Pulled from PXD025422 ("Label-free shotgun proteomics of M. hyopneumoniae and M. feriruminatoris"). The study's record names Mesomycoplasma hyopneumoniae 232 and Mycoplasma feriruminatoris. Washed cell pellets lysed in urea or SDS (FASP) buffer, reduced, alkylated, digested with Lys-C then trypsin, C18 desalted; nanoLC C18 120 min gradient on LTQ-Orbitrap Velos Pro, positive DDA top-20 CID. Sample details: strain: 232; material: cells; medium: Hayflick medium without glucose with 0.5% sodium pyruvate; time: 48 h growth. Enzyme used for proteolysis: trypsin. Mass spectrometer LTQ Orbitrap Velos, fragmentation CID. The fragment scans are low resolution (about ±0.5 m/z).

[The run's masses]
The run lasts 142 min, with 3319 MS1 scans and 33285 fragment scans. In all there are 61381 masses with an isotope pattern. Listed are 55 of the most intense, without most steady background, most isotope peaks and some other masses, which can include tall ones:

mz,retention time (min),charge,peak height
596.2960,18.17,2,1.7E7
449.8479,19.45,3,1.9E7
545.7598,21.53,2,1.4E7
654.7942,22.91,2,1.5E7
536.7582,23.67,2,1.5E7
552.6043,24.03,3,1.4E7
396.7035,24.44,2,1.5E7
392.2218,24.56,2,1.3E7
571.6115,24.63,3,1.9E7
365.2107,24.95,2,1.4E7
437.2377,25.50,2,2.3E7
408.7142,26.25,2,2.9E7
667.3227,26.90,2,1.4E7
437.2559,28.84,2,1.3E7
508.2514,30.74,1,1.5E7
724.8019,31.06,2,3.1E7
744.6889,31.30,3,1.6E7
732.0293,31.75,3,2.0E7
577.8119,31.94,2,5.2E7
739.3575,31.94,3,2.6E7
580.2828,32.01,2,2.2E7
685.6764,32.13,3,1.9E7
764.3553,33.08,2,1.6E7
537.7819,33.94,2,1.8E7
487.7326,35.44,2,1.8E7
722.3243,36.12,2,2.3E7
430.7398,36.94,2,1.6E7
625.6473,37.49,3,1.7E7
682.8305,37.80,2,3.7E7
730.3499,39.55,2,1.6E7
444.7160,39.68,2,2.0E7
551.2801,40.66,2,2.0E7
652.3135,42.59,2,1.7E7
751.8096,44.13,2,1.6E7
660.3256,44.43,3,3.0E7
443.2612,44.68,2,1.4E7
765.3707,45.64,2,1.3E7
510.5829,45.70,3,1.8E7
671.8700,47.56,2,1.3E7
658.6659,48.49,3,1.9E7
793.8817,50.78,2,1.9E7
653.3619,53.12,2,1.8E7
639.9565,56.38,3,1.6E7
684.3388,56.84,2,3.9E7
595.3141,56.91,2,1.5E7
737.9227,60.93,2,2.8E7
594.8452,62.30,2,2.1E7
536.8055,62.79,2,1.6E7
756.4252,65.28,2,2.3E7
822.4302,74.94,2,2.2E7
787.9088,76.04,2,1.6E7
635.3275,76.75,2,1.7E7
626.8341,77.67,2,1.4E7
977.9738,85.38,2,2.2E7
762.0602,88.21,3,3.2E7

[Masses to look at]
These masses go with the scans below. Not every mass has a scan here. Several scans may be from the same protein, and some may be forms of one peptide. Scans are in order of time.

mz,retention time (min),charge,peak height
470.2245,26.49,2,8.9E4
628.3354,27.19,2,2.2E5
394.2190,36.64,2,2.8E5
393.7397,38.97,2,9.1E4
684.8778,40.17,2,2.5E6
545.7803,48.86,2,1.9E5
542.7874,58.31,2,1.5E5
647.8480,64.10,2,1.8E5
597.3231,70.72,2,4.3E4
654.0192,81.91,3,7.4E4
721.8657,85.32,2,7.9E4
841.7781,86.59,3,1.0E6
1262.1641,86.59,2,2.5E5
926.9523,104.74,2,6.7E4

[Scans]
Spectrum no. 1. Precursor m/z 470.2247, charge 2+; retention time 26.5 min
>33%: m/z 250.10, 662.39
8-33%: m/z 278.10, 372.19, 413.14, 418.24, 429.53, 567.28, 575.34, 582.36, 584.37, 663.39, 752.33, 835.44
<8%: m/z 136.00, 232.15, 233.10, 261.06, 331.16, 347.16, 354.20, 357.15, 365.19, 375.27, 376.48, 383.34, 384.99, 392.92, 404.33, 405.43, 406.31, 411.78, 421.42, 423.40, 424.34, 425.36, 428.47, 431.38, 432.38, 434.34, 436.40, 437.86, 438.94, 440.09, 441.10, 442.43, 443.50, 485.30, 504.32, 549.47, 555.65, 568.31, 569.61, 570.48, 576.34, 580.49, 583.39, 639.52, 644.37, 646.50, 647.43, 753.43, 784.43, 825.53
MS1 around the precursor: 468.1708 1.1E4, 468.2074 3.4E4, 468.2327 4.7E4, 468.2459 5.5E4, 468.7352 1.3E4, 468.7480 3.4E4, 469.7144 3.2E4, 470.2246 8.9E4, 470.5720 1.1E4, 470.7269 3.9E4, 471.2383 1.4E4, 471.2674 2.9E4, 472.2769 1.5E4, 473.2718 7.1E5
Peptide call: NYSAEVEK
How sure: 98%
Protein: P97 cilium adhesin paralog (mhp271, Q601D1, Mesomycoplasma hyopneumoniae)
Matched peaks: 136.00 (Y immonium); 250.10 (a2+); 261.06 (b2-NH3+); 278.10 (b2+); 347.16 (b3-H2O+); 365.19 (b3+); 375.27 (y3+); 413.14 (y7++); 418.24 (b4-H2O+); 504.32 (y4+); 575.34 (y5+); 576.34 (y5+ isotope); 644.37 (y6-H2O+); 662.39 (y6+); 663.39 (y6+ isotope); 825.53 (y7+)

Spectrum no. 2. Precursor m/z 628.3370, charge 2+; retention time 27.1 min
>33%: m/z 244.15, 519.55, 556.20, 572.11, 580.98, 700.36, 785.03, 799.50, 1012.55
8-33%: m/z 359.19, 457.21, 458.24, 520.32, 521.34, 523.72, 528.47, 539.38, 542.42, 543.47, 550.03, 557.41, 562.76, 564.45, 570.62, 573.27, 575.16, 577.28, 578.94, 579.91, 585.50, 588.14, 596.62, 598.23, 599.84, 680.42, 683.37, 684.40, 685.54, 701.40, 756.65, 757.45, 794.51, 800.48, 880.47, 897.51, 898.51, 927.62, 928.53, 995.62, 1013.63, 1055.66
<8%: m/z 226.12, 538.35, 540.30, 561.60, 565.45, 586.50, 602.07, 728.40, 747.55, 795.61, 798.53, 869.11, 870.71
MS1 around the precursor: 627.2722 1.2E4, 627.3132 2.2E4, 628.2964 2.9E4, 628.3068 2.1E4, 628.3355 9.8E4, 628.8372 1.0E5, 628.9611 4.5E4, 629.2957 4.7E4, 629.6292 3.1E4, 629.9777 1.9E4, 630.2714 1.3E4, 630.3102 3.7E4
Peptide call: VTQQVQNVDPK
How sure: 99%
Protein: Small ribosomal subunit protein uS2 (rpsB, Q601Z3, Mesomycoplasma hyopneumoniae)
Matched peaks: 226.12 (y2-H2O+); 244.15 (y2+); 359.19 (y3+); 457.21 (b4+); 458.24 (y4+); 528.47 (y9++); 538.35 (b5-H2O+); 556.20 (b5+); 572.11 (y5+); 573.27 (y5+ isotope); 578.94 (y10++); 683.37 (y6-NH3+); 700.36 (y6+); 701.40 (y6+ isotope); 798.53 (b7+); 799.50 (y7+); 800.48 (y7+ isotope); 880.47 (b8-NH3+); 897.51 (b8+); 898.51 (b8+ isotope); 927.62 (y8+); 928.53 (y8+ isotope); 1012.55 (b9+); 1013.63 (b9+ isotope); 1055.66 (y9+)

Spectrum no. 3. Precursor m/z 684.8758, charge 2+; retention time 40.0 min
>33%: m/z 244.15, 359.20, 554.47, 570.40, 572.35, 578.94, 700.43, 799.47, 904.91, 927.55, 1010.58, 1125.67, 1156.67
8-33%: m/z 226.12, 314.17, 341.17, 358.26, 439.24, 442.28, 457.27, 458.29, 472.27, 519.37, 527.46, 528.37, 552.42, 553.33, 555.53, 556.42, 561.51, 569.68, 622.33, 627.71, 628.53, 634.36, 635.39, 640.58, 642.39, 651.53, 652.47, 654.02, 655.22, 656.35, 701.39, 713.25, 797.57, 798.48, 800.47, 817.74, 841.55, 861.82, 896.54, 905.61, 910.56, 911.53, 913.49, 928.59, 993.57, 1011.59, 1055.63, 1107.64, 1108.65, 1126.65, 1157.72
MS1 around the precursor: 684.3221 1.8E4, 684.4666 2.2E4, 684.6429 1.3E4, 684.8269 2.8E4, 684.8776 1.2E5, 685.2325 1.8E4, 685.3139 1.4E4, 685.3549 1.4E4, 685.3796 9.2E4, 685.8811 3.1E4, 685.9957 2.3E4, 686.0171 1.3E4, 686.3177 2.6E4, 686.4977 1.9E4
Against scan 2, the neutral mass is about 113.08 Da heavier. Recurring here: that scan's y4+, y5+, y6+, y7+, y8+, y9+, y9++ and y10++. Moved by the same mass: scan 2's b4+ to 570.40 (b5+ here), b8+ to 1010.58 (b9+ here), b9+ to 1125.67 (b10+ here).
Peptide call: LVTQQVQNVDPK
How sure: 99%
Protein: Small ribosomal subunit protein uS2 (rpsB, Q601Z3, Mesomycoplasma hyopneumoniae)
Matched peaks: 226.12 (y2-H2O+); 244.15 (y2+); 314.17 (b3+); 359.20 (y3+); 442.28 (b4+); 458.29 (y4+); 528.37 (y9++); 552.42 (b5-H2O+); 570.40 (b5+); 572.35 (y5+); 578.94 (y10++); 651.53 (b6-H2O+); 652.47 (b6-NH3+); 700.43 (y6+); 701.39 (y6+ isotope); 797.57 (b7+); 799.47 (y7+); 800.47 (y7+ isotope); 910.56 (y8-NH3+); 927.55 (y8+); 928.59 (y8+ isotope); 993.57 (b9-NH3+); 1010.58 (b9+); 1011.59 (b9+ isotope); 1055.63 (y9+); 1107.64 (b10-H2O+); 1125.67 (b10+); 1126.65 (b10+ isotope); 1156.67 (y10+); 1157.72 (y10+ isotope)

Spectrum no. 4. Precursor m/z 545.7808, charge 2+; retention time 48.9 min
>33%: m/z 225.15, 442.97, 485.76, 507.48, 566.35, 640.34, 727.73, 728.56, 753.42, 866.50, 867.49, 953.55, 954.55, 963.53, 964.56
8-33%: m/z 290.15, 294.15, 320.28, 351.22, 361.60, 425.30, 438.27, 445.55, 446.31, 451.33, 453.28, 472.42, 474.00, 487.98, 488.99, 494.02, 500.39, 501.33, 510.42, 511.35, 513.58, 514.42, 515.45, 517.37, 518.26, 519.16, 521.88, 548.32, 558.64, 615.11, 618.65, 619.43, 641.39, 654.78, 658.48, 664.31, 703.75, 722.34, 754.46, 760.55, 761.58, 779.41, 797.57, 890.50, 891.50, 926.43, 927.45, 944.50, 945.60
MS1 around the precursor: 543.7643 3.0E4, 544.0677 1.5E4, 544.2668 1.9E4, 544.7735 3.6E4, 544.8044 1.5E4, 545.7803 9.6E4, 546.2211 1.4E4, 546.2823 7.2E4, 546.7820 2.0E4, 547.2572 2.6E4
Peptide call: HSLIDSSGFK
How sure: 99%
Protein: P97 cilium adhesin paralog (mhp271, Q601D1, Mesomycoplasma hyopneumoniae)
Matched peaks: 225.15 (b2+); 294.15 (y2+); 320.28 (b3-H2O+); 351.22 (y3+); 438.27 (y4+); 451.33 (b4+); 548.32 (b5-H2O+); 566.35 (b5+); 640.34 (y6+); 641.39 (y6+ isotope); 722.34 (b7-H2O+); 753.42 (y7+); 754.46 (y7+ isotope); 779.41 (b8-H2O+); 866.50 (y8+); 867.49 (y8+ isotope); 926.43 (b9-H2O+); 927.45 (b9-H2O+ isotope); 944.50 (b9+); 945.60 (b9+ isotope); 953.55 (y9+); 954.55 (y9+ isotope)

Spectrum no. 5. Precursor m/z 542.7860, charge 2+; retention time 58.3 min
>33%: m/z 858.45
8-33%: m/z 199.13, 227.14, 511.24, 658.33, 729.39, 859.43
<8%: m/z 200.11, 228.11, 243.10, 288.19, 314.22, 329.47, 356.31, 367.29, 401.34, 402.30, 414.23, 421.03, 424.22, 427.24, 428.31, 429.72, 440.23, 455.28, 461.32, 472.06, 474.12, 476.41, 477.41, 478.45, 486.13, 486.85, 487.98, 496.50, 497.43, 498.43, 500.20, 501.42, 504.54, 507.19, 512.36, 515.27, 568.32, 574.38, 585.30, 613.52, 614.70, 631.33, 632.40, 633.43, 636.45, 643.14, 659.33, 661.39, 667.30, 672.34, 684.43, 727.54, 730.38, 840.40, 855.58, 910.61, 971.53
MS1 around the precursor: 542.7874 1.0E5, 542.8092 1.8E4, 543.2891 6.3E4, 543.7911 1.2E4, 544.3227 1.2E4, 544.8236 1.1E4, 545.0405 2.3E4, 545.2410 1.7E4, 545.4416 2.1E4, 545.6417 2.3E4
Peptide call: IIEAFSGGYK
How sure: 99%
Protein: P97 cilium adhesin paralog (mhp271, Q601D1, Mesomycoplasma hyopneumoniae)
Matched peaks: 199.13 (a2+); 227.14 (b2+); 356.31 (b3+); 424.22 (y4+); 427.24 (b4+); 428.31 (b4+ isotope); 429.72 (y8++); 511.24 (y5+); 512.36 (y5+ isotope); 574.38 (b5+); 658.33 (y6+); 659.33 (y6+ isotope); 729.39 (y7+); 730.38 (y7+ isotope); 840.40 (y8-H2O+); 858.45 (y8+); 859.43 (y8+ isotope); 971.53 (y9+)

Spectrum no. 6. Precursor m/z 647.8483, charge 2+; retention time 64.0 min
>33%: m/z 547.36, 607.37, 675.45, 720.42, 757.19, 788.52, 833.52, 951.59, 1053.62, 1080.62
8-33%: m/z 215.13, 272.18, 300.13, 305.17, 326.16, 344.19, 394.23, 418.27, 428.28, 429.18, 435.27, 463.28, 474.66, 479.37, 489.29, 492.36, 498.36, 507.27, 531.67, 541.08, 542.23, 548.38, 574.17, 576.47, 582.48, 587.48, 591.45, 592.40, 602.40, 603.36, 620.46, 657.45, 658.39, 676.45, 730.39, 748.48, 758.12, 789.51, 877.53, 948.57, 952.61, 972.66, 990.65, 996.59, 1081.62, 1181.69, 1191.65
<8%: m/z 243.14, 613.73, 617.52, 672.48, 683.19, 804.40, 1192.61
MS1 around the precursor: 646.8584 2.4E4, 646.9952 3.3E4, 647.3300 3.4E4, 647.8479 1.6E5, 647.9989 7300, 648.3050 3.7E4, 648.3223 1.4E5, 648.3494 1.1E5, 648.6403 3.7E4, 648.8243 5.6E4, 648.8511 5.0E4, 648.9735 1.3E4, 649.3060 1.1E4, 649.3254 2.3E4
Peptide call: LTEYIQELGTK
How sure: 99%
Protein: P97 cilium adhesin paralog (mhp271, Q601D1, Mesomycoplasma hyopneumoniae)
Matched peaks: 215.13 (b2+); 305.17 (y3+); 326.16 (b3-H2O+); 344.19 (b3+); 418.27 (y4+); 479.37 (a4+); 489.29 (b4-H2O+); 507.27 (b4+); 541.08 (y9++); 547.36 (y5+); 548.38 (y5+ isotope); 591.45 (y10++); 602.40 (b5-H2O+); 603.36 (b5-H2O+ isotope); 620.46 (b5+); 657.45 (y6-H2O+); 658.39 (y6-NH3+); 675.45 (y6+); 676.45 (y6+ isotope); 730.39 (b6-H2O+); 748.48 (b6+); 788.52 (y7+); 789.51 (y7+ isotope); 877.53 (b7+); 951.59 (y8+); 952.61 (y8+ isotope); 990.65 (b8+); 1080.62 (y9+); 1081.62 (y9+ isotope); 1181.69 (y10+)

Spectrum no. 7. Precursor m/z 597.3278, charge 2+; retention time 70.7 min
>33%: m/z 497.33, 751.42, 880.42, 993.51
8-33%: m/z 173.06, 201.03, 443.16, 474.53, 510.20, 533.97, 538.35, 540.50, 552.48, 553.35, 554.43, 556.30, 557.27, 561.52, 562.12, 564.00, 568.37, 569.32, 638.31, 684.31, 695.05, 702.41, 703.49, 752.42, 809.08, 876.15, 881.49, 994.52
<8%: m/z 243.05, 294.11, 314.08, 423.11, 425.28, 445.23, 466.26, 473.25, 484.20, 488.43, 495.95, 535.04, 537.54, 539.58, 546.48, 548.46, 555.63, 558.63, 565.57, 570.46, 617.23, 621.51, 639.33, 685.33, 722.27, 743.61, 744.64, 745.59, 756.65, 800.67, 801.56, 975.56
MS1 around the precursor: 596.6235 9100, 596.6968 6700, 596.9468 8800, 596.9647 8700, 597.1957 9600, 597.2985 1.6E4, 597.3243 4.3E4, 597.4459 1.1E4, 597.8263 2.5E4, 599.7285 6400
Peptide call: TVLELQSEFK
How sure: 90%
Protein: P97 cilium adhesin paralog (mhp271, Q601D1, Mesomycoplasma hyopneumoniae)
Matched peaks: 173.06 (a2+); 201.03 (b2+); 294.11 (y2+); 314.08 (b3+); 423.11 (y3+); 425.28 (b4-H2O+); 443.16 (b4+); 497.33 (y8++); 510.20 (y4+); 556.30 (b5+); 638.31 (y5+); 639.33 (y5+ isotope); 684.31 (b6+); 751.42 (y6+); 752.42 (y6+ isotope); 880.42 (y7+); 881.49 (y7+ isotope); 975.56 (y8-H2O+); 993.51 (y8+); 994.52 (y8+ isotope)

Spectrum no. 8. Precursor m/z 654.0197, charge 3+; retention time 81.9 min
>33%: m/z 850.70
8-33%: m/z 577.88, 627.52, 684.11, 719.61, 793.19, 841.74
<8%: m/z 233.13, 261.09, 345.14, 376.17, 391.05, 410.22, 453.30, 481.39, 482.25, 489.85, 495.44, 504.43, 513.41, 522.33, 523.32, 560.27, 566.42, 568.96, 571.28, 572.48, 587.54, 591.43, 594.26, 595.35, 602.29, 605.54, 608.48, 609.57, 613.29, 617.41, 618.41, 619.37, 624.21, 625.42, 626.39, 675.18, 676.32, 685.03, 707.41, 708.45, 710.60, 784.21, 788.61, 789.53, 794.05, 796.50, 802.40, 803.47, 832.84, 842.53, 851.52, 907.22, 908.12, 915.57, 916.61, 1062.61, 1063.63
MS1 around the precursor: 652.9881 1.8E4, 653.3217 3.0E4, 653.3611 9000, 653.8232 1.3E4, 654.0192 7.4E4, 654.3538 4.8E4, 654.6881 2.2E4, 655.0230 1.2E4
Peptide call: FLDFALVEQTPKPETPK
How sure: 99%
Protein: P97 cilium adhesin paralog (mhp271, Q601D1, Mesomycoplasma hyopneumoniae)
Matched peaks: 233.13 (a2+); 261.09 (b2+); 376.17 (b3+); 568.96 (y10-H2O++); 577.88 (y10++); 594.26 (b5+); 618.41 (y11-H2O++); 627.52 (y11++); 684.11 (y12++); 707.41 (b6+); 719.61 (y13++); 793.19 (y14++); 796.50 (y7+); 841.74 (y15-H2O++); 850.70 (y15++); 907.22 (y16++); 1063.63 (b9+)

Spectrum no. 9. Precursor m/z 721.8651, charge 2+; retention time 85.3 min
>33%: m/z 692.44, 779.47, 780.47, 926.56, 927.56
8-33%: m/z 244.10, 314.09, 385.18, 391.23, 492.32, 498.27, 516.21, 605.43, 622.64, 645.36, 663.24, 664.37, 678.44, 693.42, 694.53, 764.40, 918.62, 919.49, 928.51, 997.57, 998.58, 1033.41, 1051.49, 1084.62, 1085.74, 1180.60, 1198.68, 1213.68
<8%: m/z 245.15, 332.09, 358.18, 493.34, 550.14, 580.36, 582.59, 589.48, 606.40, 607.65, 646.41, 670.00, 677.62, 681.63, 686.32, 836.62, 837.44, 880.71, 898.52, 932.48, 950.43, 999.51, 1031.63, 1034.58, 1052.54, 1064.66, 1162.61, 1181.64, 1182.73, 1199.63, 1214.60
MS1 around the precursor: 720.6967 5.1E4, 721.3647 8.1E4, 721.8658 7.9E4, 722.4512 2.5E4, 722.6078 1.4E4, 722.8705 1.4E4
Peptide call: LDESAFSSLTFPK isolated at M+1
How sure: 99%
Protein: P97 cilium adhesin paralog (mhp271, Q601D1, Mesomycoplasma hyopneumoniae)
Matched peaks: 244.10 (y2+); 358.18 (b3+); 391.23 (y3+); 492.32 (y4+); 493.34 (y4+ isotope); 498.27 (b5-H2O+); 516.21 (b5+); 605.43 (y5+); 606.40 (y5+ isotope); 645.36 (b6-H2O+); 663.24 (b6+); 692.44 (y6+); 693.42 (y6+ isotope); 779.47 (y7+); 780.47 (y7+ isotope); 837.44 (b8+); 926.56 (y8+); 927.56 (y8+ isotope); 932.48 (b9-H2O+); 950.43 (b9+); 997.57 (y9+); 998.58 (y9+ isotope); 1051.49 (b10+); 1052.54 (b10+ isotope); 1084.62 (y10+); 1085.74 (y10+ isotope); 1180.60 (b11-H2O+); 1181.64 (b11-H2O+ isotope); 1198.68 (b11+); 1199.63 (b11+ isotope); 1213.68 (y11+); 1214.60 (y11+ isotope)

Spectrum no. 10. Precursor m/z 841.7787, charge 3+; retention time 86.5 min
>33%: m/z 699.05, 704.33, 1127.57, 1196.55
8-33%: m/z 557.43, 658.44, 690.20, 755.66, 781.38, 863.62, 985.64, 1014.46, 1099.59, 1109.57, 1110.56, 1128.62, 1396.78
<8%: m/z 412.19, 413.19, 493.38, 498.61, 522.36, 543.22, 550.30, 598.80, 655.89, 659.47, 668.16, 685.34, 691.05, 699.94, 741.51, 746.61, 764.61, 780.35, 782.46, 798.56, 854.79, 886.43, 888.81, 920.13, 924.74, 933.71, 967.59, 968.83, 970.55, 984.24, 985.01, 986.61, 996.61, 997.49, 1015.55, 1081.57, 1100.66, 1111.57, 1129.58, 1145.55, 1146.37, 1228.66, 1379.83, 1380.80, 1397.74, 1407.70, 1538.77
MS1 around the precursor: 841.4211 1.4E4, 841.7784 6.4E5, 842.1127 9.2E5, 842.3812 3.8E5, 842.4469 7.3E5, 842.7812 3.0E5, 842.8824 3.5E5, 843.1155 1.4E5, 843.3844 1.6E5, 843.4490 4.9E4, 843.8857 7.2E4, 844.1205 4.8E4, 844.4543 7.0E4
Peptide call: QSEILNISEIPAENPTETPIISK
How sure: 90%
Protein: Small ribosomal subunit protein uS2 (rpsB, Q601Z3, Mesomycoplasma hyopneumoniae)
Matched peaks: 493.38 (y9++); 550.30 (y10++); 557.43 (y5+); 658.44 (y6+); 659.47 (y6+ isotope); 685.34 (b6+); 690.20 (y13-H2O++ or y13-NH3++); 699.05 (y13++); 704.33 (b13-H2O++); 755.66 (y14++); 781.38 (b7-NH3+); 782.46 (b7-NH3+ isotope); 798.56 (b7+); 863.62 (y16++); 920.13 (y17++); 967.59 (y9-H2O+); 985.64 (y9+); 986.61 (y9+ isotope); 996.61 (b9-H2O+); 1014.46 (b9+); 1015.55 (b9+ isotope); 1099.59 (y10+); 1100.66 (y10+ isotope); 1109.57 (b10-H2O+); 1127.57 (b10+); 1128.62 (b10+ isotope); 1228.66 (y11+); 1396.78 (y13+); 1397.74 (y13+ isotope); 1407.70 (b13-NH3+); 1538.77 (b14+)

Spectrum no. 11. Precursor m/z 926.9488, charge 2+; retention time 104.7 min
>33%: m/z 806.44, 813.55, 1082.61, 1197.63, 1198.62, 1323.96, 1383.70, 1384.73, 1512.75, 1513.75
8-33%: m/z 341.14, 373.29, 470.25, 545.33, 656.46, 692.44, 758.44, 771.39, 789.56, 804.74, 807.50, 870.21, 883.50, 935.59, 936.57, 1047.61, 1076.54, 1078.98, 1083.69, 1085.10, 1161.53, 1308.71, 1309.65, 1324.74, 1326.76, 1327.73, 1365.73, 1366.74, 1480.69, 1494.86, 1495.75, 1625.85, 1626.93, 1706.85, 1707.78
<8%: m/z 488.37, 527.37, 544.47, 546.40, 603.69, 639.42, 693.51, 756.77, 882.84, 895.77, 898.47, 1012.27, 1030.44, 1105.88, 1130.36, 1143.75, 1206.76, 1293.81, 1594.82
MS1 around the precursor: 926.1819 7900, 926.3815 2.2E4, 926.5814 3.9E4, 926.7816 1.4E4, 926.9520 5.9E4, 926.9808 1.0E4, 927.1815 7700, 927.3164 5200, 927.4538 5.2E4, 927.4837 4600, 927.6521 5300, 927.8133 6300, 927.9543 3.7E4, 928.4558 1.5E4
Peptide call: NLLEGEDFENFGDLLK
How sure: 99%
Protein: P97 cilium adhesin paralog (mhp271, Q601D1, Mesomycoplasma hyopneumoniae)
Matched peaks: 341.14 (b3+); 373.29 (y3+); 470.25 (b4+); 488.37 (y4+); 545.33 (y5+); 546.40 (y5+ isotope); 639.42 (b6-NH3+); 656.46 (b6+); 692.44 (y6+); 693.51 (y6+ isotope); 756.77 (y13++); 771.39 (b7+); 789.56 (y7-NH3+); 806.44 (y7+); 807.50 (y7+ isotope); 813.55 (y14++); 870.21 (y15++); 935.59 (y8+); 936.57 (y8+ isotope); 1030.44 (b9-NH3+); 1047.61 (b9+); 1082.61 (y9+); 1083.69 (y9+ isotope); 1143.75 (b10-H2O+); 1161.53 (b10+); 1197.63 (y10+); 1198.62 (y10+ isotope); 1308.71 (b11+); 1309.65 (b11+ isotope); 1326.76 (y11+); 1327.73 (y11+ isotope); 1365.73 (b12+); 1366.74 (y12-NH3+); 1383.70 (y12+); 1384.73 (y12+ isotope); 1480.69 (b13+); 1494.86 (y13-H2O+); 1495.75 (y13-H2O+ isotope); 1512.75 (y13+); 1513.75 (y13+ isotope); 1625.85 (y14+); 1626.93 (y14+ isotope); 1706.85 (b15+); 1707.78 (b15+ isotope)

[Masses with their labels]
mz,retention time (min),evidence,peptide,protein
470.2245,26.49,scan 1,NYSAEVEK,mhp271
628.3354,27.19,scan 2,VTQQVQNVDPK,rpsB
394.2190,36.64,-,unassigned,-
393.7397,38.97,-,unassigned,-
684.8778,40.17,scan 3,LVTQQVQNVDPK,rpsB
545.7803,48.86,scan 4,HSLIDSSGFK,mhp271
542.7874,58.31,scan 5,IIEAFSGGYK,mhp271
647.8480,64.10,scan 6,LTEYIQELGTK,mhp271
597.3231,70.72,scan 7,TVLELQSEFK,mhp271
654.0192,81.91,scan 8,FLDFALVEQTPKPETPK,mhp271
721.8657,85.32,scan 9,LDESAFSSLTFPK isolated at M+1,mhp271
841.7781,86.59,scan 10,QSEILNISEIPAENPTETPIISK,rpsB
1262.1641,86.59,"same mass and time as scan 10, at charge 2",QSEILNISEIPAENPTETPIISK,rpsB
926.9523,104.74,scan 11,NLLEGEDFENFGDLLK,mhp271

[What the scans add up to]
- Scans 1, 4, 5, 6, 7, 8, 9 and 11: 8 peptides of P97 cilium adhesin paralog (mhp271, Q601D1, Mesomycoplasma hyopneumoniae). These scans cover residues 711-720, 727-742, 885-894, 898-910, 941-951 and 962-996 of its 1052 residues.
- Scans 2, 3 and 10: 3 peptides of Small ribosomal subunit protein uS2 (rpsB, Q601Z3, Mesomycoplasma hyopneumoniae). These scans cover residues 4-38 of its 318 residues.